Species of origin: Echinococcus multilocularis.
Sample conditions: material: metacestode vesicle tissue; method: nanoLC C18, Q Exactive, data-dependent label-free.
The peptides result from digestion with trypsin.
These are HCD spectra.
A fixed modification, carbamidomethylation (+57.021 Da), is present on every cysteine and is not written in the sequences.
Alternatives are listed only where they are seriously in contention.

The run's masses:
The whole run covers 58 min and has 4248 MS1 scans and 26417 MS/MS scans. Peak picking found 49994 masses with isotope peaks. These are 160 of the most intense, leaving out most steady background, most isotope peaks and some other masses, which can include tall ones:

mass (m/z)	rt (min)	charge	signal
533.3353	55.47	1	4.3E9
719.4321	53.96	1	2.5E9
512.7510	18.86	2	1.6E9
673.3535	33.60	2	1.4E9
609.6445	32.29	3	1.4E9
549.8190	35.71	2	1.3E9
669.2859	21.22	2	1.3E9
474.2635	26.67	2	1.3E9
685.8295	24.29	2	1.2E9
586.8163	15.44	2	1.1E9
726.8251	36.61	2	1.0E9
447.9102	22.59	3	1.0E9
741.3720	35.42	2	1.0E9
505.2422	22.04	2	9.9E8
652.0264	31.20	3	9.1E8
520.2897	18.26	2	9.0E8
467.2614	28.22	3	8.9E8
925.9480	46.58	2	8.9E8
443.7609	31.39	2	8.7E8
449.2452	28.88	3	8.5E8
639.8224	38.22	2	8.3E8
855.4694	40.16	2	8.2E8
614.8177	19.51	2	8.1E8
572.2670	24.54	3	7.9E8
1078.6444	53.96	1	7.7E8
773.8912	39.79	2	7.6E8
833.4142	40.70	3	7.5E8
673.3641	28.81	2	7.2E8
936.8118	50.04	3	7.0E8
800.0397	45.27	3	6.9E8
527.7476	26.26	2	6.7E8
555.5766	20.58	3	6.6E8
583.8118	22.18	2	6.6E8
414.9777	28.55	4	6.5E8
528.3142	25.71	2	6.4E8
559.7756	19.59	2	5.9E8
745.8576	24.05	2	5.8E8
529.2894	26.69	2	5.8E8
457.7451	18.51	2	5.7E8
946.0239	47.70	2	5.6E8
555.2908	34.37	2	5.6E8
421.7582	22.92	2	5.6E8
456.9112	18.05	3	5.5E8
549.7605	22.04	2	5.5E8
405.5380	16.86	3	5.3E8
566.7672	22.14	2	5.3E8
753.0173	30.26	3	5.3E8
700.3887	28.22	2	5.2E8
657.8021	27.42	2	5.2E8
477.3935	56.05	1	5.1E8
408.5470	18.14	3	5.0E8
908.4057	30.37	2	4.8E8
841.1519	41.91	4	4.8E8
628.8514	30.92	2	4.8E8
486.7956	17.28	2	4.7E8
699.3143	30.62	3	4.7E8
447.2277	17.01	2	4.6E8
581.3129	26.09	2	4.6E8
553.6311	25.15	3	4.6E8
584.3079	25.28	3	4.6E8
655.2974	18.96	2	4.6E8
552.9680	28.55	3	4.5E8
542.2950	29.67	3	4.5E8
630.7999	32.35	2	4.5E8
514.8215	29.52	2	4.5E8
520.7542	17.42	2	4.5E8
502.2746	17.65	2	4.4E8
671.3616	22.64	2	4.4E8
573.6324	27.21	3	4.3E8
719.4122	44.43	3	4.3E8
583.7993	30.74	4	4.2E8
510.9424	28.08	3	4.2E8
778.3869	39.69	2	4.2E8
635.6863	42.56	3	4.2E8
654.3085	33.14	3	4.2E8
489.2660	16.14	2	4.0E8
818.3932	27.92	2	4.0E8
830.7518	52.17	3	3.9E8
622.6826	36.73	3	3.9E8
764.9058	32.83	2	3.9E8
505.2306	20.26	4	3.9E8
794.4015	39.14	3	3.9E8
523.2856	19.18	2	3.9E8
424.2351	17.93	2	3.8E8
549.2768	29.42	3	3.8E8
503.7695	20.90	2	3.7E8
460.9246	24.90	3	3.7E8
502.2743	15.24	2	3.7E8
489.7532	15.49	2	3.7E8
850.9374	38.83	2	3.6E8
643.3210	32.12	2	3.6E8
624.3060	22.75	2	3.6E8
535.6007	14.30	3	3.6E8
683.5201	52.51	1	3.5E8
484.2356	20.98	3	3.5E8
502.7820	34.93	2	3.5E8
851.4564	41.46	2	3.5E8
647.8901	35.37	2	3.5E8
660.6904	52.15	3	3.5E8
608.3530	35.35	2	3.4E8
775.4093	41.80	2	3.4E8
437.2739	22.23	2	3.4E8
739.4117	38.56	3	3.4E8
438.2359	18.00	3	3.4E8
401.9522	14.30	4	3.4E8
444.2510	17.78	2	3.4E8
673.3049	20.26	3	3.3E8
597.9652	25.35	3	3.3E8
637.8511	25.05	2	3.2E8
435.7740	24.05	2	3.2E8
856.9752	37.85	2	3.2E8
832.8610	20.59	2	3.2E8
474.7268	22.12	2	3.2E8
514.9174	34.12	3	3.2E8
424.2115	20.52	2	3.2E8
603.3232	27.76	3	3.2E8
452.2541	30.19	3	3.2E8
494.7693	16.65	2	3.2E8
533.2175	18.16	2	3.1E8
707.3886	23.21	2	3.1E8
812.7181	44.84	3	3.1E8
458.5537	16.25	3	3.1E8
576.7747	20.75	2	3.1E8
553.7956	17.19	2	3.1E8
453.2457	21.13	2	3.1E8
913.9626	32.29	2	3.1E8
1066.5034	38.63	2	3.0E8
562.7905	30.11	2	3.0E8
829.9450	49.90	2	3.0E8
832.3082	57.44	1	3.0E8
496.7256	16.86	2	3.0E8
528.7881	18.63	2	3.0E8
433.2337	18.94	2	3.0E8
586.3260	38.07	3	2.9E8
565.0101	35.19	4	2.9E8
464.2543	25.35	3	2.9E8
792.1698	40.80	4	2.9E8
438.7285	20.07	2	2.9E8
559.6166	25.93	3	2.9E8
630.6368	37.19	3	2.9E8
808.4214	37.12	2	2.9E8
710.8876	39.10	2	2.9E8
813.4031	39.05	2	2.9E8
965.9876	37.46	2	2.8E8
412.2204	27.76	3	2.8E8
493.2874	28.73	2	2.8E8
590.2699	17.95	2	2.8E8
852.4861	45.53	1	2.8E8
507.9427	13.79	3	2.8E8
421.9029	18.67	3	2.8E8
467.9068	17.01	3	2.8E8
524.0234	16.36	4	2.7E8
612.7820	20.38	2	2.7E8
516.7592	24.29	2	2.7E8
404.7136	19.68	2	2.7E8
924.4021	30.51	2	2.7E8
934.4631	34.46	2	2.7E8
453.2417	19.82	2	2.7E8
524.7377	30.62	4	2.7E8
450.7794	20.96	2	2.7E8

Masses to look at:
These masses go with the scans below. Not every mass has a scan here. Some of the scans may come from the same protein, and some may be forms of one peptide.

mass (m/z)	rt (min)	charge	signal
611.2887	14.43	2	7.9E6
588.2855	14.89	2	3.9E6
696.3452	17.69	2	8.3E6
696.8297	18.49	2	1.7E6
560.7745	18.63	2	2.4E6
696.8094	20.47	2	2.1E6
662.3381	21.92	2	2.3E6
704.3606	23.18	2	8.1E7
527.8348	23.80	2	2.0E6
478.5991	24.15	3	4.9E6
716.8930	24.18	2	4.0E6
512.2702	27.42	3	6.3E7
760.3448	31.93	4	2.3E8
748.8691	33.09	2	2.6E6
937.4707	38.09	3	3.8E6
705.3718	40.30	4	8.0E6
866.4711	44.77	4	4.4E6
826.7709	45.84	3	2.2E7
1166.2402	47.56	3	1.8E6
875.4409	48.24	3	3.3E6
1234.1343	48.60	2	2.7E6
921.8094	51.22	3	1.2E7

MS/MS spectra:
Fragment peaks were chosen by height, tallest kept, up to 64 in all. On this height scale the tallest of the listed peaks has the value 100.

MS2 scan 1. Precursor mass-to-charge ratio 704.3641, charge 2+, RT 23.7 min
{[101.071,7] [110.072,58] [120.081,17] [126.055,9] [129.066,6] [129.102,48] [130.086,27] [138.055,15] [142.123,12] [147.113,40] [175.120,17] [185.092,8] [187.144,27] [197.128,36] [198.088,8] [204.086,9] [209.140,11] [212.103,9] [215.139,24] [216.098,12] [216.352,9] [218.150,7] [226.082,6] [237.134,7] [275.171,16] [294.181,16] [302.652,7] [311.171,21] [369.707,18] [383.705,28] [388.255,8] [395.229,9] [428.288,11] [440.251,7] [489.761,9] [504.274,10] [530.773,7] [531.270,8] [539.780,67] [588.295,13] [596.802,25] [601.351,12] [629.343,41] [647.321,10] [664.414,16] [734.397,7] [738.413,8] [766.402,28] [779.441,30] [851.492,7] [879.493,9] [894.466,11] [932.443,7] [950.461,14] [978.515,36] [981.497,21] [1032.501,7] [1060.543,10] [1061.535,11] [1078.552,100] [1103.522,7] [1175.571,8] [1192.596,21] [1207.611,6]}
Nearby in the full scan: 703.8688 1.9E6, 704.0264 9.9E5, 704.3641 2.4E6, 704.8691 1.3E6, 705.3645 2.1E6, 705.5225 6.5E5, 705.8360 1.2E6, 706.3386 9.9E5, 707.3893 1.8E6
Candidate: LTNPSDDRITFK picked at isotope +1
Chance of being right: 0.90
From: Vesicle associated membrane protein vamp (EmuJ_001122200, A0A068YJK7)
Assigned peaks:
{[101.071,7][?] [110.072,58][?] [120.081,17][imm F] [126.055,9][?] [129.066,6][?] [129.102,48][y1-H2O] [130.086,27][y1-NH3] [138.055,15][?] [142.123,12][?] [147.113,40][y1] [175.120,17][?] [185.092,8][int(PS)] [187.144,27][a2] [197.128,36][b2-H2O] [198.088,8][int(TN-H2O)] [204.086,9][?] [209.140,11][?] [212.103,9][int(NP)] [215.139,24][b2] [216.098,12][int(TN)] [216.352,9][?] [218.150,7][?] [226.082,6][?] [237.134,7][?] [275.171,16][?] [294.181,16][y2] [302.652,7][?] [311.171,21][b3-H2O] [369.707,18][?] [383.705,28][?] [388.255,8][?] [395.229,9][y3] [428.288,11][?] [440.251,7][?] [489.761,9][?] [504.274,10][?] [530.773,7][y9-H2O++] [531.270,8][y9-NH3++] [539.780,67][y9++] [588.295,13][?] [596.802,25][y10++] [601.351,12][?] [629.343,41][?] [647.321,10][y11++] [664.414,16][y5] [734.397,7][?] [738.413,8][?] [766.402,28][?] [779.441,30][y6] [851.492,7][?] [879.493,9][?] [894.466,11][y7] [932.443,7][?] [950.461,14][?] [978.515,36][?] [981.497,21][y8] [1032.501,7][?] [1060.543,10][y9-H2O] [1061.535,11][y9-NH3] [1078.552,100][y9] [1103.522,7][?] [1175.571,8][y10-NH3] [1192.596,21][y10] [1207.611,6][?]}

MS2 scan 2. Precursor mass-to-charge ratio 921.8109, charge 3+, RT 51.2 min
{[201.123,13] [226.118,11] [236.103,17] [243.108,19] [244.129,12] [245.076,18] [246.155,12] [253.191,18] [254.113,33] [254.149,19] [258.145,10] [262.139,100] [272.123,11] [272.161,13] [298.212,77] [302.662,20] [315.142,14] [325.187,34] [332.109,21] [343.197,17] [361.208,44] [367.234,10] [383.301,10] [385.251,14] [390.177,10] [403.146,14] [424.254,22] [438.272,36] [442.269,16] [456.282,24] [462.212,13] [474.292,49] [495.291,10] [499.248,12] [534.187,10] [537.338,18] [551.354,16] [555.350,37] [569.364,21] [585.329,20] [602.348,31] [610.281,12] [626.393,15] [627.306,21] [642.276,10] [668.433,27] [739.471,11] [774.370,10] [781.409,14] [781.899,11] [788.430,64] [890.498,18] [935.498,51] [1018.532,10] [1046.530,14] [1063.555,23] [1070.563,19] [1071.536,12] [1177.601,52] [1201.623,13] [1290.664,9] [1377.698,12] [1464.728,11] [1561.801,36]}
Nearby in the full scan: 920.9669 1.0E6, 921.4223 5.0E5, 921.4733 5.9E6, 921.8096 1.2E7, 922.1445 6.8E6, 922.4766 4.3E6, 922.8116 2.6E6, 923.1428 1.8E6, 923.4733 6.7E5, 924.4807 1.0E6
Candidate: LALLSAVASDEMPSSLNQFWQLVDK picked at isotope +1
Chance of being right: 0.99
From: Vesicle associated membrane protein vamp (EmuJ_001122200, A0A068YJK7)
Assigned peaks:
{[201.123,13][int(LS)] [226.118,11][?] [236.103,17][?] [243.108,19][int(NQ)] [244.129,12][y2-H2O] [245.076,18][int(DE)] [246.155,12][?] [253.191,18][?] [254.113,33][int(PSS-H2O)] [254.149,19][int(LSA-H2O)] [258.145,10][int(SAV)] [262.139,100][y2] [272.123,11][int(PSS)] [272.161,13][int(LSA)] [298.212,77][b3] [302.662,20][?] [315.142,14][?] [325.187,34][?] [332.109,21][int(SDE)] [343.197,17][y3-H2O] [361.208,44][y3] [367.234,10][?] [383.301,10][?] [385.251,14][?] [390.177,10][int(NQF)] [403.146,14][int(ASDE)] [424.254,22][?] [438.272,36][?] [442.269,16][?] [456.282,24][y4-H2O] [462.212,13][int(QFW)] [474.292,49][y4] [495.291,10][?] [499.248,12][int(PSSLN)] [534.187,10][?] [537.338,18][?] [551.354,16][b6-H2O] [555.350,37][?] [569.364,21][b6] [585.329,20][y5-NH3] [602.348,31][y5] [610.281,12][?] [626.393,15][?] [627.306,21][int(PSSLNQ)] [642.276,10][?] [668.433,27][b7] [739.471,11][b8] [774.370,10][?] [781.409,14][y13++] [781.899,11][?] [788.430,64][y6] [890.498,18][?] [935.498,51][y7] [1018.532,10][?] [1046.530,14][y8-NH3] [1063.555,23][y8] [1070.563,19][b11] [1071.536,12][?] [1177.601,52][y9] [1201.623,13][b12] [1290.664,9][?] [1377.698,12][?] [1464.728,11][?] [1561.801,36][y13]}

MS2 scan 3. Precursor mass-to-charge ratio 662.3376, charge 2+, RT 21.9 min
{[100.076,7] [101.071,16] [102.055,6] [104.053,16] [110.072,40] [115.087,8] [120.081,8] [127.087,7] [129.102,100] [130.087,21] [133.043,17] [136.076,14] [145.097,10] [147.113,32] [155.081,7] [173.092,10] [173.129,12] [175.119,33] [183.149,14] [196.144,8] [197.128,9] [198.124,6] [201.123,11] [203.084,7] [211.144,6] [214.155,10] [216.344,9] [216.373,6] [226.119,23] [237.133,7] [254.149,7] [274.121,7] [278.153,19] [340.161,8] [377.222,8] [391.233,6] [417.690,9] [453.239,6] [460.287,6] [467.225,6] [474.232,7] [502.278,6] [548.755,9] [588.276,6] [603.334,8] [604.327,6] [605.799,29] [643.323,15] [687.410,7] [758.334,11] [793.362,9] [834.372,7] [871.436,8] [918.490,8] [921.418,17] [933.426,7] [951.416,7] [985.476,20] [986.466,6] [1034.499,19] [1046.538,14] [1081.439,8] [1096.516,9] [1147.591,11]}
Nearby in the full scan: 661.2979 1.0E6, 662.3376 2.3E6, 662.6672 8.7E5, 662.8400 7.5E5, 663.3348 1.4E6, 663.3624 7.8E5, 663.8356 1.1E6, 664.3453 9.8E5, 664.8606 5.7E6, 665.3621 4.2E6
Candidate: LPQNIDHEVMK
Chance of being right: 0.99
From: RNA binding protein EWS (EmuJ_001020700, A0A068YD99)
Assigned peaks:
{[100.076,7][?] [101.071,16][imm Q] [102.055,6][imm E] [104.053,16][imm M] [110.072,40][imm H] [115.087,8][?] [120.081,8][?] [127.087,7][?] [129.102,100][y1-H2O] [130.087,21][y1-NH3] [133.043,17][?] [136.076,14][?] [145.097,10][?] [147.113,32][y1] [155.081,7][?] [173.092,10][?] [173.129,12][?] [175.119,33][?] [183.149,14][a2] [196.144,8][?] [197.128,9][?] [198.124,6][?] [201.123,11][?] [203.084,7][?] [211.144,6][b2] [214.155,10][?] [216.344,9][?] [216.373,6][?] [226.119,23][?] [237.133,7][?] [254.149,7][?] [274.121,7][?] [278.153,19][y2] [340.161,8][int(PQN)] [377.222,8][y3] [391.233,6][?] [417.690,9][?] [453.239,6][?] [460.287,6][?] [467.225,6][?] [474.232,7][b8++] [502.278,6][?] [548.755,9][y9-NH3++] [588.276,6][?] [603.334,8][?] [604.327,6][?] [605.799,29][y10++] [643.323,15][y5] [687.410,7][?] [758.334,11][?] [793.362,9][?] [834.372,7][?] [871.436,8][y7] [918.490,8][?] [921.418,17][?] [933.426,7][?] [951.416,7][?] [985.476,20][y8] [986.466,6][?] [1034.499,19][?] [1046.538,14][b9] [1081.439,8][?] [1096.516,9][y9-NH3] [1147.591,11][?]}

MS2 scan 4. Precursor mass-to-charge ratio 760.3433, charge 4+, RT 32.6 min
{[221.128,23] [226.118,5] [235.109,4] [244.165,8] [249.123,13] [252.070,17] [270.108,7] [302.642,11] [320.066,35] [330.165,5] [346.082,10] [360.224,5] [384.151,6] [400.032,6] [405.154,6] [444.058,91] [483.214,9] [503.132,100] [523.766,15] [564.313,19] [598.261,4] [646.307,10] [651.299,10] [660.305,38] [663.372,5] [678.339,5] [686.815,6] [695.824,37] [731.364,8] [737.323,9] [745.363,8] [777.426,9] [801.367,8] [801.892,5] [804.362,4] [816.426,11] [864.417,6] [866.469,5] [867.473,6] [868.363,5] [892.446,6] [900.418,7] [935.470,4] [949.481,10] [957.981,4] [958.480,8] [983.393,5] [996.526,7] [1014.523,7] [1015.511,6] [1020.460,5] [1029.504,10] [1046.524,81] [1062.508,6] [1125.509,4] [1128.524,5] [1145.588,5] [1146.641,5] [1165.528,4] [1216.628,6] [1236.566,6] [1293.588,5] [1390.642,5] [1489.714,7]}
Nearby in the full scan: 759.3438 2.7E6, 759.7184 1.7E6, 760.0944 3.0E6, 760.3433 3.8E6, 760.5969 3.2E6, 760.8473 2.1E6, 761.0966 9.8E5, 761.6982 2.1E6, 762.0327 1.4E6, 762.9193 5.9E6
Candidate: none found

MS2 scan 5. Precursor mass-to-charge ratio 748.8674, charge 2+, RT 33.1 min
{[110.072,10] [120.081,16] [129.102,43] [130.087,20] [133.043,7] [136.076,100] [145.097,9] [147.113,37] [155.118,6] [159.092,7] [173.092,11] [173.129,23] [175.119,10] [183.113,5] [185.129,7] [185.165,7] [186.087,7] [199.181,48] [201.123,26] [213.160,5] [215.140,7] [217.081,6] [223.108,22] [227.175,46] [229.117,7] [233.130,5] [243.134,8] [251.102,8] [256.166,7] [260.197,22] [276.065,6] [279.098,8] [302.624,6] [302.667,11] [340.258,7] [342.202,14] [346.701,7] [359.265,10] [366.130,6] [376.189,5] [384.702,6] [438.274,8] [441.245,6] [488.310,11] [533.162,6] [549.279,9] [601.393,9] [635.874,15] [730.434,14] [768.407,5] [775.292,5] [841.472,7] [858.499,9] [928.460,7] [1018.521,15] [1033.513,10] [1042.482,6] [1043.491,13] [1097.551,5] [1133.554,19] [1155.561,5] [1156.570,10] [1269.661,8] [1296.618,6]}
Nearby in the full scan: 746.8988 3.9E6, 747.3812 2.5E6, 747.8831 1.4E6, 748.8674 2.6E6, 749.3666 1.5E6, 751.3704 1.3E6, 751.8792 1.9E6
Candidate: LSYDCQELEVLK
Chance of being right: 0.99
From: IST1 homolog (A0A068Y3N1)
Assigned peaks:
{[110.072,10][?] [120.081,16][?] [129.102,43][y1-H2O] [130.087,20][y1-NH3] [133.043,7][imm C(cam)] [136.076,100][imm Y] [145.097,9][?] [147.113,37][y1] [155.118,6][?] [159.092,7][?] [173.092,11][?] [173.129,23][a2] [175.119,10][?] [183.113,5][b2-H2O] [185.129,7][?] [185.165,7][?] [186.087,7][?] [199.181,48][?] [201.123,26][b2] [213.160,5][?] [215.140,7][?] [217.081,6][?] [223.108,22][?] [227.175,46][?] [229.117,7][?] [233.130,5][?] [243.134,8][?] [251.102,8][?] [256.166,7][?] [260.197,22][y2] [276.065,6][?] [279.098,8][?] [302.624,6][?] [302.667,11][?] [340.258,7][?] [342.202,14][int(LEV)] [346.701,7][?] [359.265,10][y3] [366.130,6][int(SYD)] [376.189,5][?] [384.702,6][?] [438.274,8][?] [441.245,6][?] [488.310,11][y4] [533.162,6][?] [549.279,9][?] [601.393,9][y5] [635.874,15][?] [730.434,14][y6] [768.407,5][?] [775.292,5][?] [841.472,7][y7-NH3] [858.499,9][y7] [928.460,7][?] [1018.521,15][y8] [1033.513,10][?] [1042.482,6][?] [1043.491,13][?] [1097.551,5][?] [1133.554,19][y9] [1155.561,5][?] [1156.570,10][?] [1269.661,8][?] [1296.618,6][y10]}

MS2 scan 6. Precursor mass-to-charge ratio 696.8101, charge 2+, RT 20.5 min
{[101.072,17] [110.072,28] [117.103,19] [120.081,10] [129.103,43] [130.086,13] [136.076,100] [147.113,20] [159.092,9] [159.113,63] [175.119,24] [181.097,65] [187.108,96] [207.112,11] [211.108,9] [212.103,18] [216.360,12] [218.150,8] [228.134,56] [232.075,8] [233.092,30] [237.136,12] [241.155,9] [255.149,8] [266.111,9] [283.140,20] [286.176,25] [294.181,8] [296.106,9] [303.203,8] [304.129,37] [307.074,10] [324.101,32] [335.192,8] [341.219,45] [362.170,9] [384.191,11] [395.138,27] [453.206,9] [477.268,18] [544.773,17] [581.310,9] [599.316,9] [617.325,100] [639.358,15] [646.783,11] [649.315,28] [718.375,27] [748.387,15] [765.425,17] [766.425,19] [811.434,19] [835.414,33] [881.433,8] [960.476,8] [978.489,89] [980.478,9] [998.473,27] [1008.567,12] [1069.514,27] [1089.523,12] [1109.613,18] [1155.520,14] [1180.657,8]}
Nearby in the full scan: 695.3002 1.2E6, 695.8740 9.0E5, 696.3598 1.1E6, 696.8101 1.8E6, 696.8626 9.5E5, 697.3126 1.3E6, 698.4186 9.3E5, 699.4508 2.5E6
Candidate: YCAYSVGDTSAAK
Chance of being right: 0.99
From: Signal recognition particle subunit SRP68 (EmuJ_000462800, A0A068XYV3)
Assigned peaks:
{[101.072,17][?] [110.072,28][?] [117.103,19][?] [120.081,10][?] [129.103,43][y1-H2O] [130.086,13][y1-NH3] [136.076,100][imm Y] [147.113,20][y1] [159.092,9][?] [159.113,63][?] [175.119,24][?] [181.097,65][?] [187.108,96][?] [207.112,11][?] [211.108,9][?] [212.103,18][?] [216.360,12][?] [218.150,8][y2] [228.134,56][?] [232.075,8][?] [233.092,30][?] [237.136,12][?] [241.155,9][?] [255.149,8][?] [266.111,9][?] [283.140,20][?] [286.176,25][?] [294.181,8][?] [296.106,9][a2] [303.203,8][?] [304.129,37][?] [307.074,10][?] [324.101,32][b2] [335.192,8][?] [341.219,45][?] [362.170,9][?] [384.191,11][?] [395.138,27][b3] [453.206,9][?] [477.268,18][y5] [544.773,17][?] [581.310,9][?] [599.316,9][?] [617.325,100][?] [639.358,15][?] [646.783,11][?] [649.315,28][y7] [718.375,27][?] [748.387,15][y8] [765.425,17][?] [766.425,19][?] [811.434,19][?] [835.414,33][y9] [881.433,8][?] [960.476,8][?] [978.489,89][?] [980.478,9][?] [998.473,27][y10] [1008.567,12][?] [1069.514,27][y11] [1089.523,12][?] [1109.613,18][?] [1155.520,14][?] [1180.657,8][?]}
Probable second peptide in the scan: SVVQPYTPGQTSK (2+), giving 187.108 = b2 | 286.176 = b3 | 335.192 = y3 | 617.325 = y6 | 718.375 = y7 | 881.433 = y8 | 978.489 = y9

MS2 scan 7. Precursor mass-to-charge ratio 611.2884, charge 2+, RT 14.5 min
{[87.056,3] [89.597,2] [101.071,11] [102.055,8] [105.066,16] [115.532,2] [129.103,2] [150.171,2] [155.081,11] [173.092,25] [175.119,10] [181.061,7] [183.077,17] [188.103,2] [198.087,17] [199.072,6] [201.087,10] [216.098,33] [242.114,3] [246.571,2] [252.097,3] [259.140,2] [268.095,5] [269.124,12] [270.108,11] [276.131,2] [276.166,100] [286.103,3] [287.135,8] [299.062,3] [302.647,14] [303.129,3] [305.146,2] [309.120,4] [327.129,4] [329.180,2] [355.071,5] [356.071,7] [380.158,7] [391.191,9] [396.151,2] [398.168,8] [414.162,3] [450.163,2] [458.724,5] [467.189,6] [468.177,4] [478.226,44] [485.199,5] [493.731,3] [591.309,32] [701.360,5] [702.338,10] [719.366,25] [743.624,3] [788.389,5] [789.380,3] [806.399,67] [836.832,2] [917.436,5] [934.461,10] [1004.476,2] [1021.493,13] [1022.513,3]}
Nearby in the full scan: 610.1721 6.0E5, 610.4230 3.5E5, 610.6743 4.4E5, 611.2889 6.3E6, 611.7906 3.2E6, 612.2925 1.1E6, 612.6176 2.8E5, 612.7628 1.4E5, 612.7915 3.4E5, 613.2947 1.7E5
Candidate: EASQSQISDTR
Chance of being right: 0.99
From: Vesicle associated membrane protein vamp (EmuJ_001122200, A0A068YJK7)
Assigned peaks:
{[87.056,3][?] [89.597,2][?] [101.071,11][imm Q] [102.055,8][a1] [105.066,16][?] [115.532,2][?] [129.103,2][?] [150.171,2][?] [155.081,11][?] [173.092,25][a2] [175.119,10][y1] [181.061,7][?] [183.077,17][b2-H2O] [188.103,2][int(SQ-CO)] [198.087,17][int(SQ-H2O)] [199.072,6][?] [201.087,10][b2] [216.098,33][int(SQ)] [242.114,3][?] [246.571,2][?] [252.097,3][?] [259.140,2][y2-NH3] [268.095,5][?] [269.124,12][int(ASQ-H2O)] [270.108,11][b3-H2O] [276.131,2][?] [276.166,100][y2] [286.103,3][?] [287.135,8][int(ASQ)] [299.062,3][?] [302.647,14][?] [303.129,3][int(SQS)] [305.146,2][?] [309.120,4][?] [327.129,4][?] [329.180,2][int(SQI)] [355.071,5][?] [356.071,7][?] [380.158,7][?] [391.191,9][y3] [396.151,2][?] [398.168,8][b4-H2O] [414.162,3][?] [450.163,2][?] [458.724,5][y8-H2O++] [467.189,6][?] [468.177,4][?] [478.226,44][y4] [485.199,5][b5-H2O] [493.731,3][?] [591.309,32][y5] [701.360,5][y6-H2O] [702.338,10][y6-NH3] [719.366,25][y6] [743.624,3][?] [788.389,5][y7-H2O] [789.380,3][y7-NH3] [806.399,67][y7] [836.832,2][?] [917.436,5][y8-NH3] [934.461,10][y8] [1004.476,2][?] [1021.493,13][y9] [1022.513,3][?]}

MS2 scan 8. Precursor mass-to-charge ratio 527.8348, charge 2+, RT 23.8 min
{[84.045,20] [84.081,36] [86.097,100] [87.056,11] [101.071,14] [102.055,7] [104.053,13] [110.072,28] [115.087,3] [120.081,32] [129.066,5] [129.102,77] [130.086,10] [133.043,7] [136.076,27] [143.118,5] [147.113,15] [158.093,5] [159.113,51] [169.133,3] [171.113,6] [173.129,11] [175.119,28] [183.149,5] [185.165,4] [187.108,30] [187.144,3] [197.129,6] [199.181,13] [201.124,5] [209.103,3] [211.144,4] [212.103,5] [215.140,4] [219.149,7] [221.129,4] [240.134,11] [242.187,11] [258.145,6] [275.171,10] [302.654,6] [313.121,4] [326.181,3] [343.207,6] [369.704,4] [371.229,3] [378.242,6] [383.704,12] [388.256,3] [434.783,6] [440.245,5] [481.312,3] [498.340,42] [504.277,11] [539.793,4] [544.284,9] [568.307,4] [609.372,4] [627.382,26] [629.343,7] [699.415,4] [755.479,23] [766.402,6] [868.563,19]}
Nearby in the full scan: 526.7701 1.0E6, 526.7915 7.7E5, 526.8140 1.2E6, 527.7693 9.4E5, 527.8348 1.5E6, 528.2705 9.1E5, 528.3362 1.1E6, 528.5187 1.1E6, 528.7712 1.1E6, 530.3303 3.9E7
Candidate: SVLKEPLIR
Chance of being right: 0.99
From: Signal recognition particle subunit SRP68 (EmuJ_000462800, A0A068XYV3)
Assigned peaks:
{[84.045,20][imm E-H2O] [84.081,36][imm K-NH3] [86.097,100][imm L/I] [87.056,11][?] [101.071,14][?] [102.055,7][imm E] [104.053,13][?] [110.072,28][?] [115.087,3][?] [120.081,32][?] [129.066,5][?] [129.102,77][?] [130.086,10][?] [133.043,7][?] [136.076,27][?] [143.118,5][?] [147.113,15][?] [158.093,5][y1-NH3] [159.113,51][a2] [169.133,3][?] [171.113,6][?] [173.129,11][?] [175.119,28][y1] [183.149,5][?] [185.165,4][?] [187.108,30][b2] [187.144,3][?] [197.129,6][?] [199.181,13][?] [201.124,5][?] [209.103,3][?] [211.144,4][?] [212.103,5][?] [215.140,4][?] [219.149,7][?] [221.129,4][?] [240.134,11][?] [242.187,11][?] [258.145,6][?] [275.171,10][?] [302.654,6][?] [313.121,4][?] [326.181,3][?] [343.207,6][?] [369.704,4][?] [371.229,3][int(LKE)] [378.242,6][y6++] [383.704,12][?] [388.256,3][?] [434.783,6][y7++] [440.245,5][?] [481.312,3][y4-NH3] [498.340,42][y4] [504.277,11][?] [539.793,4][?] [544.284,9][?] [568.307,4][?] [609.372,4][y5-H2O] [627.382,26][y5] [629.343,7][?] [699.415,4][?] [755.479,23][y6] [766.402,6][?] [868.563,19][y7]}

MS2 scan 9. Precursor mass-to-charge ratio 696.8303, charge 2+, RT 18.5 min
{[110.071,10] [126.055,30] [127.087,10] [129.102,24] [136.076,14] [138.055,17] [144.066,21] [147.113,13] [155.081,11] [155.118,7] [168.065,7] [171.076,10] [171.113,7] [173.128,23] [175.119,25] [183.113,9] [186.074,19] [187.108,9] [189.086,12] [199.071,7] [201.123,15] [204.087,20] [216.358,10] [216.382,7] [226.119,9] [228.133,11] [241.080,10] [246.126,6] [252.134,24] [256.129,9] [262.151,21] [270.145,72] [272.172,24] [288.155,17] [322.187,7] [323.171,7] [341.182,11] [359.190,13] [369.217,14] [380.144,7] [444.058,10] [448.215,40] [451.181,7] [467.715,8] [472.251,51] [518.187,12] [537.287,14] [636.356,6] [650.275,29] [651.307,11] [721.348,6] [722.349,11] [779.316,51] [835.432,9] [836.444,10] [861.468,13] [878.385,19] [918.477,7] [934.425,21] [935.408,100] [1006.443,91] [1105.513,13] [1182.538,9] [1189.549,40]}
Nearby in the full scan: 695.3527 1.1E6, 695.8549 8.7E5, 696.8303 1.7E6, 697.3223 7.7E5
Candidate: VSTVAGVESN(+0.98)GESR
Chance of being right: 0.99
From: Vesicle associated membrane protein vamp (EmuJ_001122200, A0A068YJK7)
Assigned peaks:
{[110.071,10][?] [126.055,30][?] [127.087,10][?] [129.102,24][?] [136.076,14][?] [138.055,17][?] [144.066,21][?] [147.113,13][?] [155.081,11][?] [155.118,7][?] [168.065,7][?] [171.076,10][int(ST-H2O)] [171.113,7][int(VA)] [173.128,23][int(TV-CO)] [175.119,25][y1] [183.113,9][int(TV-H2O)] [186.074,19][?] [187.108,9][b2] [189.086,12][int(ST)] [199.071,7][?] [201.123,15][int(TV)] [204.087,20][?] [216.358,10][?] [216.382,7][?] [226.119,9][?] [228.133,11][int(VAG)] [241.080,10][?] [246.126,6][?] [252.134,24][?] [256.129,9][?] [262.151,21][y2] [270.145,72][b3-H2O] [272.172,24][?] [288.155,17][b3] [322.187,7][?] [323.171,7][?] [341.182,11][?] [359.190,13][int(STVA)] [369.217,14][b4-H2O] [380.144,7][?] [444.058,10][?] [448.215,40][y4] [451.181,7][?] [467.715,8][?] [472.251,51][?] [518.187,12][?] [537.287,14][?] [636.356,6][?] [650.275,29][y6] [651.307,11][?] [721.348,6][?] [722.349,11][?] [779.316,51][y7] [835.432,9][?] [836.444,10][?] [861.468,13][?] [878.385,19][y8] [918.477,7][?] [934.425,21][?] [935.408,100][y9] [1006.443,91][y10] [1105.513,13][y11] [1182.538,9][?] [1189.549,40][?]}

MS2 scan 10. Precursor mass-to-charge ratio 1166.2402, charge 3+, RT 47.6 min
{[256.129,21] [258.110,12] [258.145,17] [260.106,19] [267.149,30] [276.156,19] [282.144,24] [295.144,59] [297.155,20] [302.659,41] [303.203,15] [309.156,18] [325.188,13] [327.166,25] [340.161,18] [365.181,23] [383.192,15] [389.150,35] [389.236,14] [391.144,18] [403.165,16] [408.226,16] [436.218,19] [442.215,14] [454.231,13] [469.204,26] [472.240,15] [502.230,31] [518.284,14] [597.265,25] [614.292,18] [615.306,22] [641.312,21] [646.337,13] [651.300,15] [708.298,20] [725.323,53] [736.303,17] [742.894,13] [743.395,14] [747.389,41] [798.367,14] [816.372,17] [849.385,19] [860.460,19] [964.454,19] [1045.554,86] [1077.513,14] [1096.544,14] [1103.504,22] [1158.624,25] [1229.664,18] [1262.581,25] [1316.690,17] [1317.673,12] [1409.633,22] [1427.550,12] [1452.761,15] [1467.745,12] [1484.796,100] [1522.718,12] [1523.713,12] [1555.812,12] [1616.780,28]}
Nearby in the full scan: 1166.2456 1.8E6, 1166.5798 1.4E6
Candidate: FFICTFPNQEQQPTTTAPASALGQLTQEIEK picked at isotope +1
Chance of being right: 0.75
Lower-ranked matches: FFICTFPN(+0.98)QEQQPTTTAPASALGQLTQEIEK, 0.10
From: Vesicle associated membrane protein vamp (EmuJ_001122200, A0A068YJK7)
Assigned peaks (best match):
{[256.129,21][int(PAS)] [258.110,12][?] [258.145,17][y2-H2O] [260.106,19][?] [267.149,30][a2] [276.156,19][y2] [282.144,24][?] [295.144,59][b2] [297.155,20][?] [302.659,41][?] [303.203,15][?] [309.156,18][int(QPT-H2O)] [325.188,13][?] [327.166,25][int(QPT)] [340.161,18][int(PNQ)] [365.181,23][?] [383.192,15][?] [389.150,35][?] [389.236,14][y3] [391.144,18][?] [403.165,16][?] [408.226,16][b3] [436.218,19][?] [442.215,14][?] [454.231,13][?] [469.204,26][int(PNQE)] [472.240,15][int(LTQE)] [502.230,31][?] [518.284,14][y4] [597.265,25][?] [614.292,18][?] [615.306,22][?] [641.312,21][?] [646.337,13][y5] [651.300,15][b5-H2O] [708.298,20][?] [725.323,53][int(PNQEQQ)] [736.303,17][?] [742.894,13][y14++] [743.395,14][y14++ isotope] [747.389,41][y6] [798.367,14][b6-H2O] [816.372,17][b6] [849.385,19][?] [860.460,19][y7] [964.454,19][?] [1045.554,86][y9] [1077.513,14][?] [1096.544,14][?] [1103.504,22][?] [1158.624,25][y10] [1229.664,18][y11] [1262.581,25][?] [1316.690,17][y12] [1317.673,12][?] [1409.633,22][?] [1427.550,12][?] [1452.761,15][?] [1467.745,12][y14-NH3] [1484.796,100][y14] [1522.718,12][?] [1523.713,12][?] [1555.812,12][y15] [1616.780,28][?]}

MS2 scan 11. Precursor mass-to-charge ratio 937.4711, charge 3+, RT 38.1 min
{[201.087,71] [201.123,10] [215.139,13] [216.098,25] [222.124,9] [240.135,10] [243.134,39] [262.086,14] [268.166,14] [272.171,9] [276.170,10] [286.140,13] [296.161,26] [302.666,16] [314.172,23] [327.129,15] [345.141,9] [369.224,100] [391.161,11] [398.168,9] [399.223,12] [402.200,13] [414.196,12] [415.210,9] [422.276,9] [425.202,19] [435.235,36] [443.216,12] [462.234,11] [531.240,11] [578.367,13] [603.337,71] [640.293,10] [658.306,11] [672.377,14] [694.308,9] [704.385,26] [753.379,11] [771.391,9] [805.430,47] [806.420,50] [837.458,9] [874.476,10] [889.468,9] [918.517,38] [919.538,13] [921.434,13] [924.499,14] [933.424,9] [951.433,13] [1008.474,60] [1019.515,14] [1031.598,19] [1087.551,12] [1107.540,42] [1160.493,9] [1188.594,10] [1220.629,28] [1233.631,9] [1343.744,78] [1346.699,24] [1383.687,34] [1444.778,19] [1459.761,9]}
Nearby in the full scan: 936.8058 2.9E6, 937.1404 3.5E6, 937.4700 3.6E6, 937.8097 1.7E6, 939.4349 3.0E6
Candidate: EALESQITCFGQTPSQLLTTPHPPR picked at isotope +2
Chance of being right: 0.98
From: Wd40 repeat (EmuJ_000768200, A0A068YCQ9)
Assigned peaks:
{[201.087,71][b2] [201.123,10][?] [215.139,13][int(IT)] [216.098,25][int(SQ)] [222.124,9][?] [240.135,10][?] [243.134,39][int(LE)] [262.086,14][int(TC)] [268.166,14][?] [272.171,9][y2] [276.170,10][?] [286.140,13][int(TPS)] [296.161,26][b3-H2O] [302.666,16][?] [314.172,23][b3] [327.129,15][int(ESQ-H2O)] [345.141,9][int(ESQ)] [369.224,100][y3] [391.161,11][?] [398.168,9][?] [399.223,12][?] [402.200,13][?] [414.196,12][int(QTPS)] [415.210,9][?] [422.276,9][?] [425.202,19][b4-H2O] [435.235,36][?] [443.216,12][b4] [462.234,11][?] [531.240,11][?] [578.367,13][?] [603.337,71][y5] [640.293,10][b6-H2O] [658.306,11][b6] [672.377,14][y12++] [694.308,9][?] [704.385,26][y6] [753.379,11][b7-H2O] [771.391,9][b7] [805.430,47][y7] [806.420,50][?] [837.458,9][?] [874.476,10][?] [889.468,9][?] [918.517,38][y8] [919.538,13][?] [921.434,13][?] [924.499,14][?] [933.424,9][?] [951.433,13][?] [1008.474,60][?] [1019.515,14][y18++] [1031.598,19][y9] [1087.551,12][?] [1107.540,42][?] [1160.493,9][?] [1188.594,10][?] [1220.629,28][?] [1233.631,9][?] [1343.744,78][y12] [1346.699,24][?] [1383.687,34][?] [1444.778,19][y13] [1459.761,9][?]}

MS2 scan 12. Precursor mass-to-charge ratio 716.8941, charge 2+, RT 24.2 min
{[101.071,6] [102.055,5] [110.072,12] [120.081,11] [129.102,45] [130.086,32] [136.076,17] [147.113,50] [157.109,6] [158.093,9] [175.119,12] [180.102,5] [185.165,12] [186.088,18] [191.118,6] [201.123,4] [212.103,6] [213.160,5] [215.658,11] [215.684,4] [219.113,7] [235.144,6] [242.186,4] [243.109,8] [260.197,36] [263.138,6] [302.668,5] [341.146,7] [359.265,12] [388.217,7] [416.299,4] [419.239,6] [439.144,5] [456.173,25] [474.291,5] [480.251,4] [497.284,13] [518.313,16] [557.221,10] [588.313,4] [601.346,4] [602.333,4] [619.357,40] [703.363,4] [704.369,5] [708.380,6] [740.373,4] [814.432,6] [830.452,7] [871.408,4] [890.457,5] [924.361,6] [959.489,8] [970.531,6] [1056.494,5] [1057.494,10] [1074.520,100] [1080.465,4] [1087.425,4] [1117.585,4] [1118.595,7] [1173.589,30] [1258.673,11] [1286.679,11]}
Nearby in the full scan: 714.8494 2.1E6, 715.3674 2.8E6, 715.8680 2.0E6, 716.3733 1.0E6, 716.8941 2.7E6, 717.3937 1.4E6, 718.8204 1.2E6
Candidate: RYVVTPNEDVIK
Chance of being right: 0.99
From: Vesicle associated membrane protein vamp (EmuJ_001122200, A0A068YJK7)
Assigned peaks:
{[101.071,6][?] [102.055,5][imm E] [110.072,12][?] [120.081,11][?] [129.102,45][y1-H2O] [130.086,32][y1-NH3] [136.076,17][imm Y] [147.113,50][y1] [157.109,6][?] [158.093,9][?] [175.119,12][?] [180.102,5][?] [185.165,12][int(VI-CO)] [186.088,18][?] [191.118,6][?] [201.123,4][int(VT)] [212.103,6][int(PN)] [213.160,5][int(VI)] [215.658,11][?] [215.684,4][?] [219.113,7][?] [235.144,6][int(YV-CO)] [242.186,4][y2-H2O] [243.109,8][?] [260.197,36][y2] [263.138,6][int(YV)] [302.668,5][?] [341.146,7][int(PNE)] [359.265,12][y3] [388.217,7][?] [416.299,4][?] [419.239,6][b3] [439.144,5][?] [456.173,25][int(PNED)] [474.291,5][y4] [480.251,4][b8++] [497.284,13][?] [518.313,16][b4] [557.221,10][?] [588.313,4][?] [601.346,4][b5-H2O] [602.333,4][b5-NH3] [619.357,40][b5] [703.363,4][?] [704.369,5][?] [708.380,6][precursor-NH3++] [740.373,4][?] [814.432,6][y7] [830.452,7][b7] [871.408,4][?] [890.457,5][?] [924.361,6][?] [959.489,8][b8] [970.531,6][?] [1056.494,5][?] [1057.494,10][b9-NH3] [1074.520,100][b9] [1080.465,4][?] [1087.425,4][?] [1117.585,4][?] [1118.595,7][?] [1173.589,30][b10] [1258.673,11][y11-H2O] [1286.679,11][b11]}

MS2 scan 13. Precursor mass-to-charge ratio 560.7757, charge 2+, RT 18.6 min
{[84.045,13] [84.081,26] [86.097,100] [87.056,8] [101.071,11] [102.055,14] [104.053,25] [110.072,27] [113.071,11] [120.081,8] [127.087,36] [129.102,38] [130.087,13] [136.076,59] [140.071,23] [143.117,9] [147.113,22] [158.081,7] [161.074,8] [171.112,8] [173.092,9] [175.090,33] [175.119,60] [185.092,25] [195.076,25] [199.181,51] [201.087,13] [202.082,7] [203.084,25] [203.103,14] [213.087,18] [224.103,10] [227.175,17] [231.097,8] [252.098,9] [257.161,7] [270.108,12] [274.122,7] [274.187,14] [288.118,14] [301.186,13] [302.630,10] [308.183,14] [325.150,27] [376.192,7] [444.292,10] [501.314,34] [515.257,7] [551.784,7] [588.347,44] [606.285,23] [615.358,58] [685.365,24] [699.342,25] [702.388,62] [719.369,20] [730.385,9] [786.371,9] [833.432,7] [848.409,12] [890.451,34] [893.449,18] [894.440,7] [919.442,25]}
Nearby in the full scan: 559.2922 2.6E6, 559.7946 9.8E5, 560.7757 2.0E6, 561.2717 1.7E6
Candidate: ETGMNSGGIVR
Chance of being right: 0.99
From: Wd40 repeat (EmuJ_000768200, A0A068YCQ9)
Assigned peaks:
{[84.045,13][imm E-H2O] [84.081,26][?] [86.097,100][imm L/I] [87.056,8][imm N] [101.071,11][?] [102.055,14][a1] [104.053,25][imm M] [110.072,27][?] [113.071,11][?] [120.081,8][?] [127.087,36][?] [129.102,38][?] [130.087,13][?] [136.076,59][?] [140.071,23][?] [143.117,9][?] [147.113,22][?] [158.081,7][?] [161.074,8][?] [171.112,8][?] [173.092,9][?] [175.090,33][?] [175.119,60][y1] [185.092,25][?] [195.076,25][?] [199.181,51][?] [201.087,13][?] [202.082,7][int(SGG)] [203.084,25][?] [203.103,14][a2] [213.087,18][b2-H2O] [224.103,10][?] [227.175,17][?] [231.097,8][b2] [252.098,9][?] [257.161,7][y2-NH3] [270.108,12][b3-H2O] [274.122,7][?] [274.187,14][y2] [288.118,14][b3] [301.186,13][?] [302.630,10][?] [308.183,14][?] [325.150,27][?] [376.192,7][?] [444.292,10][y4] [501.314,34][y5] [515.257,7][?] [551.784,7][?] [588.347,44][y6] [606.285,23][?] [615.358,58][?] [685.365,24][y7-NH3] [699.342,25][?] [702.388,62][y7] [719.369,20][?] [730.385,9][?] [786.371,9][?] [833.432,7][y8] [848.409,12][?] [890.451,34][y9] [893.449,18][?] [894.440,7][?] [919.442,25][?]}

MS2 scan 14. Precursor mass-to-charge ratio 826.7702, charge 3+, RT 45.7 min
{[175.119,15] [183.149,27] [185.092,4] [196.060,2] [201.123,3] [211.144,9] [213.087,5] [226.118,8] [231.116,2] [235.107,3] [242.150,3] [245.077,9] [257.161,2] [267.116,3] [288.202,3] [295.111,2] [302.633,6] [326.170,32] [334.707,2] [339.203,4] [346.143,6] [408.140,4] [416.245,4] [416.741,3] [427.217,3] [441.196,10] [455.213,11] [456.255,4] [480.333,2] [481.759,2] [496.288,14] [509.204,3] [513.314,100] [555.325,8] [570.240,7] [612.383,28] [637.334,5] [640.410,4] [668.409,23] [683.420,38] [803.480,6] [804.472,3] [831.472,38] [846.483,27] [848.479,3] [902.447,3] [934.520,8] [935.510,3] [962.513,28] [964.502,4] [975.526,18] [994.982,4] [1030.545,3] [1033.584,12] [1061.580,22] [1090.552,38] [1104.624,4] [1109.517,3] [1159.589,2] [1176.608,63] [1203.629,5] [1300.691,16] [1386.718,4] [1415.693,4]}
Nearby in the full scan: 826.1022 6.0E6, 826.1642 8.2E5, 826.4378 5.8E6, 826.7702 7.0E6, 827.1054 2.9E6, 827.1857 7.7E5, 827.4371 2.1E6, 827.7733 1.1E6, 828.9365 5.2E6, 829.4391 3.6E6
Candidate: no confident match

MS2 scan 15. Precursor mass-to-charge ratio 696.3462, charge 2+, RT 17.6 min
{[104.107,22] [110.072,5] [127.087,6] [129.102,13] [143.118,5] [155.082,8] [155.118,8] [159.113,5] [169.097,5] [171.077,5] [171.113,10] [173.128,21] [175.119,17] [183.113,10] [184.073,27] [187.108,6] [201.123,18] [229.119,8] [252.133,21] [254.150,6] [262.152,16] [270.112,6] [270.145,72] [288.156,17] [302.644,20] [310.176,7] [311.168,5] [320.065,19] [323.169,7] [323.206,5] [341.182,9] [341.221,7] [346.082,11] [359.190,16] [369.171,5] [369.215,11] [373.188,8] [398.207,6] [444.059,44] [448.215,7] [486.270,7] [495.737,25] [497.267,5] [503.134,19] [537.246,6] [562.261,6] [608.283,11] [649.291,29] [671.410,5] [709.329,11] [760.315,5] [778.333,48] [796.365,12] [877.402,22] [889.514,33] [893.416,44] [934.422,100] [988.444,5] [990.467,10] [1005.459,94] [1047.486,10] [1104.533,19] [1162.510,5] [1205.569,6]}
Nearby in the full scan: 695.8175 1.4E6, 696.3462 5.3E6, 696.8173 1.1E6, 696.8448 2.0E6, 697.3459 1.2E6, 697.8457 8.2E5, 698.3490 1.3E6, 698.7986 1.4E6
Relative to scan 9, the neutral mass is about 0.97 Da lighter. Recurring here: that scan's b2, b3, y1, y2 and y4. Shifted by that mass: scan 9's y7 to 778.333, y8 to 877.402, y9 to 934.422, y10 to 1005.459, y11 to 1104.533.
Candidate: VSTVAGVESNGESR
Chance of being right: 0.90
From: Vesicle associated membrane protein vamp (EmuJ_001122200, A0A068YJK7)
Assigned peaks:
{[104.107,22][?] [110.072,5][?] [127.087,6][?] [129.102,13][?] [143.118,5][int(VA-CO)] [155.082,8][?] [155.118,8][?] [159.113,5][a2] [169.097,5][b2-H2O] [171.077,5][?] [171.113,10][int(VA)] [173.128,21][int(TV-CO)] [175.119,17][y1] [183.113,10][int(TV-H2O)] [184.073,27][?] [187.108,6][b2] [201.123,18][int(TV)] [229.119,8][?] [252.133,21][?] [254.150,6][?] [262.152,16][y2] [270.112,6][?] [270.145,72][b3-H2O] [288.156,17][b3] [302.644,20][?] [310.176,7][?] [311.168,5][?] [320.065,19][?] [323.169,7][?] [323.206,5][?] [341.182,9][?] [341.221,7][?] [346.082,11][?] [359.190,16][int(STVA)] [369.171,5][?] [369.215,11][b4-H2O] [373.188,8][y3-H2O] [398.207,6][?] [444.059,44][?] [448.215,7][y4] [486.270,7][?] [495.737,25][?] [497.267,5][b6-H2O] [503.134,19][?] [537.246,6][?] [562.261,6][y5] [608.283,11][?] [649.291,29][y6] [671.410,5][?] [709.329,11][?] [760.315,5][y7-H2O] [778.333,48][y7] [796.365,12][?] [877.402,22][y8] [889.514,33][?] [893.416,44][?] [934.422,100][y9] [988.444,5][y10-NH3] [990.467,10][?] [1005.459,94][y10] [1047.486,10][?] [1104.533,19][y11] [1162.510,5][?] [1205.569,6][y12]}
Probable second peptide in the scan: LDDGPPSTATCTR (2+), giving 229.119 = b2 | 537.246 = y4 | 608.283 = y5 | 709.329 = y6 | 796.365 = y7 | 893.416 = y8 | 990.467 = y9 | 1047.486 = y10 | 1162.510 = y11

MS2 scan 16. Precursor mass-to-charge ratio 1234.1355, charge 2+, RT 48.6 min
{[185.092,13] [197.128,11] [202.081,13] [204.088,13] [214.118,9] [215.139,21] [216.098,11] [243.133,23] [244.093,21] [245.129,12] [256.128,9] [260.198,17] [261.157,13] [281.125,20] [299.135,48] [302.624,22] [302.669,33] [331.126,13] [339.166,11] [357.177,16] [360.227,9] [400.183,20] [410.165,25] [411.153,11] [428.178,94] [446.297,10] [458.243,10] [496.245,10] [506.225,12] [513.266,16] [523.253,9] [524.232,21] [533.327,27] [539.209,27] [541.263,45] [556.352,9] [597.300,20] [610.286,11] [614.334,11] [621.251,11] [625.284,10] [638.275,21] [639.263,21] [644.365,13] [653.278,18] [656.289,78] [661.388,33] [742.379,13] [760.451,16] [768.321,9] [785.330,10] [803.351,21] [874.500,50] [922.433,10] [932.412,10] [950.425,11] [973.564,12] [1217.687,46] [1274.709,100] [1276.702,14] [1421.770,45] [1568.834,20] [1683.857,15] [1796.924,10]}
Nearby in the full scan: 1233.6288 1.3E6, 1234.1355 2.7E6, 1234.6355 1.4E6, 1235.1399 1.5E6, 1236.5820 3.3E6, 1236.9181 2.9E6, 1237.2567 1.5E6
Candidate: IEPSNELDFFGPFVNVQSSVIK picked at isotope +1
Chance of being right: 0.99
From: Vesicle associated membrane protein vamp (EmuJ_001122200, A0A068YJK7)
Assigned peaks:
{[185.092,13][int(PS)] [197.128,11][?] [202.081,13][int(SN)] [204.088,13][?] [214.118,9][int(VN)] [215.139,21][a2] [216.098,11][int(QS)] [243.133,23][b2] [244.093,21][int(NE)] [245.129,12][int(PF)] [256.128,9][?] [260.198,17][y2] [261.157,13][?] [281.125,20][int(PSN-H2O)] [299.135,48][int(PSN)] [302.624,22][?] [302.669,33][?] [331.126,13][int(SNE)] [339.166,11][int(NEL-H2O)] [357.177,16][int(NEL)] [360.227,9][?] [400.183,20][?] [410.165,25][?] [411.153,11][?] [428.178,94][int(EPSN)] [446.297,10][y4] [458.243,10][?] [496.245,10][?] [506.225,12][?] [513.266,16][a5] [523.253,9][b5-H2O] [524.232,21][b5-NH3] [533.327,27][y5] [539.209,27][?] [541.263,45][b5] [556.352,9][?] [597.300,20][?] [610.286,11][?] [614.334,11][?] [621.251,11][?] [625.284,10][?] [638.275,21][?] [639.263,21][?] [644.365,13][y6-NH3] [653.278,18][b6-NH3] [656.289,78][int(PSNELD)] [661.388,33][y6] [742.379,13][?] [760.451,16][y7] [768.321,9][?] [785.330,10][?] [803.351,21][?] [874.500,50][y8] [922.433,10][?] [932.412,10][?] [950.425,11][?] [973.564,12][y9] [1217.687,46][y11] [1274.709,100][y12] [1276.702,14][?] [1421.770,45][y13] [1568.834,20][y14] [1683.857,15][y15] [1796.924,10][y16]}

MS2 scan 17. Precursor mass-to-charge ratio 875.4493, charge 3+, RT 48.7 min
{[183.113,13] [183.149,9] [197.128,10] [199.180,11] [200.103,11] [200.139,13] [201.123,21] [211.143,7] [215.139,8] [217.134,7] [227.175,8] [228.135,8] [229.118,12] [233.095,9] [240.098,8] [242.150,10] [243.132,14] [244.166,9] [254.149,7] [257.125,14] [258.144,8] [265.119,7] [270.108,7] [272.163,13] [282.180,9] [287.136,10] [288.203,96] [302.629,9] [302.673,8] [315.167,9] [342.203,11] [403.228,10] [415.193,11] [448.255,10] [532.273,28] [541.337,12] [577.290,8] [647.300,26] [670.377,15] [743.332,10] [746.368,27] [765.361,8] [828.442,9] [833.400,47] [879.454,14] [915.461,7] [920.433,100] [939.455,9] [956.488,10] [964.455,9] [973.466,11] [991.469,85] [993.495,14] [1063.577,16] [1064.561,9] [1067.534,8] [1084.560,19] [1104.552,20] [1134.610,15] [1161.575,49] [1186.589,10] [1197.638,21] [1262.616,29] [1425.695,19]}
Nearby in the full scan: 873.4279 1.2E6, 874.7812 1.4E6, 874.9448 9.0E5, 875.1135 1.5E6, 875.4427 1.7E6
Candidate: AKDLLESAQQIYTGLASSVDEDLR picked at isotope +2
Chance of being right: 0.99
From: Signal recognition particle subunit SRP68 (EmuJ_000462800, A0A068XYV3)
Assigned peaks:
{[183.113,13][b2-NH3] [183.149,9][?] [197.128,10][?] [199.180,11][int(LL-CO)] [200.103,11][int(AQ)] [200.139,13][b2] [201.123,21][int(DL-CO)] [211.143,7][?] [215.139,8][int(LE-CO)] [217.134,7][?] [227.175,8][int(LL)] [228.135,8][?] [229.118,12][int(DL)] [233.095,9][?] [240.098,8][?] [242.150,10][int(QI)] [243.132,14][int(LE)] [244.166,9][?] [254.149,7][?] [257.125,14][int(QQ)] [258.144,8][?] [265.119,7][int(YT)] [270.108,7][?] [272.163,13][?] [282.180,9][?] [287.136,10][int(SAQ)] [288.203,96][y2] [302.629,9][?] [302.673,8][?] [315.167,9][b3] [342.203,11][int(DLL)] [403.228,10][y3] [415.193,11][int(SAQQ)] [448.255,10][?] [532.273,28][y4] [541.337,12][b5] [577.290,8][?] [647.300,26][y5] [670.377,15][b6] [743.332,10][?] [746.368,27][y6] [765.361,8][?] [828.442,9][b8] [833.400,47][y7] [879.454,14][?] [915.461,7][?] [920.433,100][y8] [939.455,9][?] [956.488,10][?] [964.455,9][?] [973.466,11][y9-H2O] [991.469,85][y9] [993.495,14][?] [1063.577,16][?] [1064.561,9][?] [1067.534,8][b10-NH3] [1084.560,19][b10] [1104.552,20][y10] [1134.610,15][?] [1161.575,49][y11] [1186.589,10][?] [1197.638,21][b11] [1262.616,29][y12] [1425.695,19][y13]}

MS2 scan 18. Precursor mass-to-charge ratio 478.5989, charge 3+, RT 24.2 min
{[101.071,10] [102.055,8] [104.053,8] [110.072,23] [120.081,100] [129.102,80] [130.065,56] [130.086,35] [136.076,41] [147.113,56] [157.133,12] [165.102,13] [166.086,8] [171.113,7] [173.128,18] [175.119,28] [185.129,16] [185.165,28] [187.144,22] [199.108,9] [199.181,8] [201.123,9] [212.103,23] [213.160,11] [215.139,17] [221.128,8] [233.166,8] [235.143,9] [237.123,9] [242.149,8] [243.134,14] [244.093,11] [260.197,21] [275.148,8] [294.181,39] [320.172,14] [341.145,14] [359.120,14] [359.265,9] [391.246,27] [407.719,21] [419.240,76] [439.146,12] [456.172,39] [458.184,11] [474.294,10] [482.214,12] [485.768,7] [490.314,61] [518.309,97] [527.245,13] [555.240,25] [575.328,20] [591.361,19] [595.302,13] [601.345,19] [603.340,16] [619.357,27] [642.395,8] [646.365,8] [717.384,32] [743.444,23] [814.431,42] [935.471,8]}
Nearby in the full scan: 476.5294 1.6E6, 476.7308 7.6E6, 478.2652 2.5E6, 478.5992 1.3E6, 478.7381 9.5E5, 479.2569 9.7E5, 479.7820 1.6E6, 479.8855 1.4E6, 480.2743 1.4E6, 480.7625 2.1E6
Candidate: RYVVTPNEDVIK picked at isotope +1
Chance of being right: 0.99
From: Vesicle associated membrane protein vamp (EmuJ_001122200, A0A068YJK7)
Assigned peaks:
{[101.071,10][?] [102.055,8][imm E] [104.053,8][?] [110.072,23][?] [120.081,100][?] [129.102,80][y1-H2O] [130.065,56][?] [130.086,35][y1-NH3] [136.076,41][imm Y] [147.113,56][y1] [157.133,12][?] [165.102,13][?] [166.086,8][?] [171.113,7][?] [173.128,18][?] [175.119,28][?] [185.129,16][?] [185.165,28][?] [187.144,22][?] [199.108,9][?] [199.181,8][?] [201.123,9][?] [212.103,23][?] [213.160,11][?] [215.139,17][?] [221.128,8][?] [233.166,8][?] [235.143,9][?] [237.123,9][?] [242.149,8][?] [243.134,14][?] [244.093,11][?] [260.197,21][y2] [275.148,8][?] [294.181,39][?] [320.172,14][b2] [341.145,14][int(PNE)] [359.120,14][int(NED)] [359.265,9][y3] [391.246,27][a3] [407.719,21][y7++] [419.240,76][b3] [439.146,12][?] [456.172,39][int(PNED)] [458.184,11][?] [474.294,10][y4] [482.214,12][?] [485.768,7][?] [490.314,61][a4] [518.309,97][b4] [527.245,13][?] [555.240,25][int(PNEDV)] [575.328,20][?] [591.361,19][a5] [595.302,13][?] [601.345,19][b5-H2O] [603.340,16][y5] [619.357,27][b5] [642.395,8][?] [646.365,8][?] [717.384,32][y6] [743.444,23][?] [814.431,42][y7] [935.471,8][?]}

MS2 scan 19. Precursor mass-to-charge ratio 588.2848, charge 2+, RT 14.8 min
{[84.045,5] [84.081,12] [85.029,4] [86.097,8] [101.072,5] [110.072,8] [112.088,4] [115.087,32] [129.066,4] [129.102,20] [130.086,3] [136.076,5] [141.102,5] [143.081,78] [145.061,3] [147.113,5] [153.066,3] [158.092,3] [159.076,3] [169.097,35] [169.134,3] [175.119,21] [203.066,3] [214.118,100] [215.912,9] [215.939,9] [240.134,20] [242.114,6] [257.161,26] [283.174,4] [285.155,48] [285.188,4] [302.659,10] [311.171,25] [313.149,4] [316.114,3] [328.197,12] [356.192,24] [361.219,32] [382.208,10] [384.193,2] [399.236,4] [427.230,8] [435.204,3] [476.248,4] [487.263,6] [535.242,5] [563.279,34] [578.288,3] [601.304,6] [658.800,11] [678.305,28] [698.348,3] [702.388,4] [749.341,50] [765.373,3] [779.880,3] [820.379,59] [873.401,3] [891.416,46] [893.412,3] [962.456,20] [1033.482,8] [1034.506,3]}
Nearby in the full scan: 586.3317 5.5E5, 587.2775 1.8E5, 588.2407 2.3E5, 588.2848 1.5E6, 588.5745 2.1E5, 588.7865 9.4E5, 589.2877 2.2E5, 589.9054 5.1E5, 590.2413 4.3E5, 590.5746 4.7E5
Candidate: AAAAAAADSDSVR
Chance of being right: 0.99
From: Wd40 repeat (EmuJ_000768200, A0A068YCQ9)
Assigned peaks:
{[84.045,5][?] [84.081,12][?] [85.029,4][?] [86.097,8][?] [101.072,5][?] [110.072,8][?] [112.088,4][imm R-NH3] [115.087,32][a2] [129.066,4][?] [129.102,20][?] [130.086,3][?] [136.076,5][?] [141.102,5][?] [143.081,78][b2] [145.061,3][?] [147.113,5][?] [153.066,3][?] [158.092,3][y1-NH3] [159.076,3][?] [169.097,35][?] [169.134,3][?] [175.119,21][y1] [203.066,3][int(DS)] [214.118,100][b3] [215.912,9][?] [215.939,9][?] [240.134,20][?] [242.114,6][?] [257.161,26][y2-NH3] [283.174,4][?] [285.155,48][b4] [285.188,4][?] [302.659,10][?] [311.171,25][?] [313.149,4][?] [316.114,3][?] [328.197,12][a5] [356.192,24][b5] [361.219,32][y3] [382.208,10][?] [384.193,2][?] [399.236,4][a6] [427.230,8][b6] [435.204,3][?] [476.248,4][y4] [487.263,6][?] [535.242,5][?] [563.279,34][y5] [578.288,3][?] [601.304,6][?] [658.800,11][?] [678.305,28][y6] [698.348,3][?] [702.388,4][?] [749.341,50][y7] [765.373,3][?] [779.880,3][?] [820.379,59][y8] [873.401,3][y9-H2O] [891.416,46][y9] [893.412,3][?] [962.456,20][y10] [1033.482,8][y11] [1034.506,3][?]}

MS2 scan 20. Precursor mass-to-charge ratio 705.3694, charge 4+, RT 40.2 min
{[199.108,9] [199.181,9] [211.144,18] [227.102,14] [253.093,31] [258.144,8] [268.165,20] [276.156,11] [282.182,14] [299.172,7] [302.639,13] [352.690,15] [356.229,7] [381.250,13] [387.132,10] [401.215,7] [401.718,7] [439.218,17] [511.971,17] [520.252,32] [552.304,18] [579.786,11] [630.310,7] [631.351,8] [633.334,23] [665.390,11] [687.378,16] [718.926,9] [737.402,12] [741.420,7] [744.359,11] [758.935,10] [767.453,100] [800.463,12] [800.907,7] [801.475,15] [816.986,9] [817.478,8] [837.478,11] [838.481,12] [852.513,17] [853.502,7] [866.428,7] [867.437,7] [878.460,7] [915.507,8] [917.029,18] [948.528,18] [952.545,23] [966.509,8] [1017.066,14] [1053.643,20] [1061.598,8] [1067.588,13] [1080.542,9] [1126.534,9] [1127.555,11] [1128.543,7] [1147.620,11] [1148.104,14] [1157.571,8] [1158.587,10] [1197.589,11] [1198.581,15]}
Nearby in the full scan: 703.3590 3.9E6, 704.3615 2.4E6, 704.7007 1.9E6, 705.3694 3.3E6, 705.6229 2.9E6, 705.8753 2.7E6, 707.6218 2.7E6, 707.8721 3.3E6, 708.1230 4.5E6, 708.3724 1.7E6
Candidate: ANLPECTEAEAVPGHSRPFLLQLLR
Chance of being right: 0.90
From: Signal recognition particle subunit SRP68 (EmuJ_000462800, A0A068XYV3)
Assigned peaks:
{[199.108,9][?] [199.181,9][?] [211.144,18][?] [227.102,14][?] [253.093,31][?] [258.144,8][?] [268.165,20][int(AVP)] [276.156,11][?] [282.182,14][?] [299.172,7][b3] [302.639,13][?] [352.690,15][?] [356.229,7][?] [381.250,13][?] [387.132,10][int(PEC)] [401.215,7][?] [401.718,7][?] [439.218,17][?] [511.971,17][y13+++] [520.252,32][?] [552.304,18][?] [579.786,11][?] [630.310,7][?] [631.351,8][?] [633.334,23][?] [665.390,11][?] [687.378,16][?] [718.926,9][y12++] [737.402,12][?] [741.420,7][?] [744.359,11][?] [758.935,10][y13-NH3++] [767.453,100][y13++] [800.463,12][?] [800.907,7][?] [801.475,15][?] [816.986,9][y14++] [817.478,8][?] [837.478,11][?] [838.481,12][?] [852.513,17][y15++] [853.502,7][?] [866.428,7][?] [867.437,7][?] [878.460,7][y23+++] [915.507,8][?] [917.029,18][y16++] [948.528,18][?] [952.545,23][y17++] [966.509,8][?] [1017.066,14][y18++] [1053.643,20][?] [1061.598,8][?] [1067.588,13][y19++] [1080.542,9][?] [1126.534,9][?] [1127.555,11][?] [1128.543,7][?] [1147.620,11][?] [1148.104,14][?] [1157.571,8][?] [1158.587,10][?] [1197.589,11][?] [1198.581,15][?]}

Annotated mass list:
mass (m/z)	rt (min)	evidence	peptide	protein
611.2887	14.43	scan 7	EASQSQISDTR	Vesicle associated membrane protein vamp (A0A068YJK7)
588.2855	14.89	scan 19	AAAAAAADSDSVR	Wd40 repeat (A0A068YCQ9)
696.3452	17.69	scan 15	VSTVAGVESNGESR	Vesicle associated membrane protein vamp (A0A068YJK7)
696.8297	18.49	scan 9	VSTVAGVESN(+0.98)GESR	Vesicle associated membrane protein vamp (A0A068YJK7)
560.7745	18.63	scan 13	ETGMNSGGIVR	Wd40 repeat (A0A068YCQ9)
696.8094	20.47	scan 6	YCAYSVGDTSAAK	Signal recognition particle subunit SRP68 (A0A068XYV3)
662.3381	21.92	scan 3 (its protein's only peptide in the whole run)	LPQNIDHEVMK	RNA binding protein EWS (A0A068YD99) (rests on one peptide)
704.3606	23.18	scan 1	LTNPSDDRITFK picked at isotope +1	Vesicle associated membrane protein vamp (A0A068YJK7)
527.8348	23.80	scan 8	SVLKEPLIR	Signal recognition particle subunit SRP68 (A0A068XYV3)
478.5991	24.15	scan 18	RYVVTPNEDVIK picked at isotope +1	Vesicle associated membrane protein vamp (A0A068YJK7)
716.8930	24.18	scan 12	RYVVTPNEDVIK	Vesicle associated membrane protein vamp (A0A068YJK7)
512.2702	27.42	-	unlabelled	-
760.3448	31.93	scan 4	unlabelled	-
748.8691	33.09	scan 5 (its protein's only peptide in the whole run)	LSYDCQELEVLK	IST1 homolog (A0A068Y3N1) (rests on one peptide)
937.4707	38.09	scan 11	EALESQITCFGQTPSQLLTTPHPPR picked at isotope +2	Wd40 repeat (A0A068YCQ9)
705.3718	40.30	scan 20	ANLPECTEAEAVPGHSRPFLLQLLR	Signal recognition particle subunit SRP68 (A0A068XYV3)
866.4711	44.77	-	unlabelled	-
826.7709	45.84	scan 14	unlabelled	-
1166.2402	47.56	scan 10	FFICTFPNQEQQPTTTAPASALGQLTQEIEK picked at isotope +1 (uncertain)	Vesicle associated membrane protein vamp (A0A068YJK7)
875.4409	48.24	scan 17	AKDLLESAQQIYTGLASSVDEDLR picked at isotope +2	Signal recognition particle subunit SRP68 (A0A068XYV3)
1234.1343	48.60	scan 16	IEPSNELDFFGPFVNVQSSVIK picked at isotope +1	Vesicle associated membrane protein vamp (A0A068YJK7)
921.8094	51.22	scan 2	LALLSAVASDEMPSSLNQFWQLVDK picked at isotope +1	Vesicle associated membrane protein vamp (A0A068YJK7)

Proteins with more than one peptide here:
- Scans 1, 2, 7, 9, 10, 12, 15, 16 and 18: 7 peptides of Vesicle associated membrane protein vamp (EmuJ_001122200, A0A068YJK7). These scans cover residues 11-44, 110-120, 174-185, 194-207, 210-234 and 241-271 of its 335 residues.
- Scans 6, 8, 17 and 20: 4 peptides of Signal recognition particle subunit SRP68 (EmuJ_000462800, A0A068XYV3). These scans cover residues 166-189, 205-217, 478-502 and 545-553 of its 657 residues.
- Scans 11, 13 and 19: 3 peptides of Wd40 repeat (EmuJ_000768200, A0A068YCQ9). These scans cover residues 1022-1032, 2185-2209 and 2275-2287 of its 2776 residues.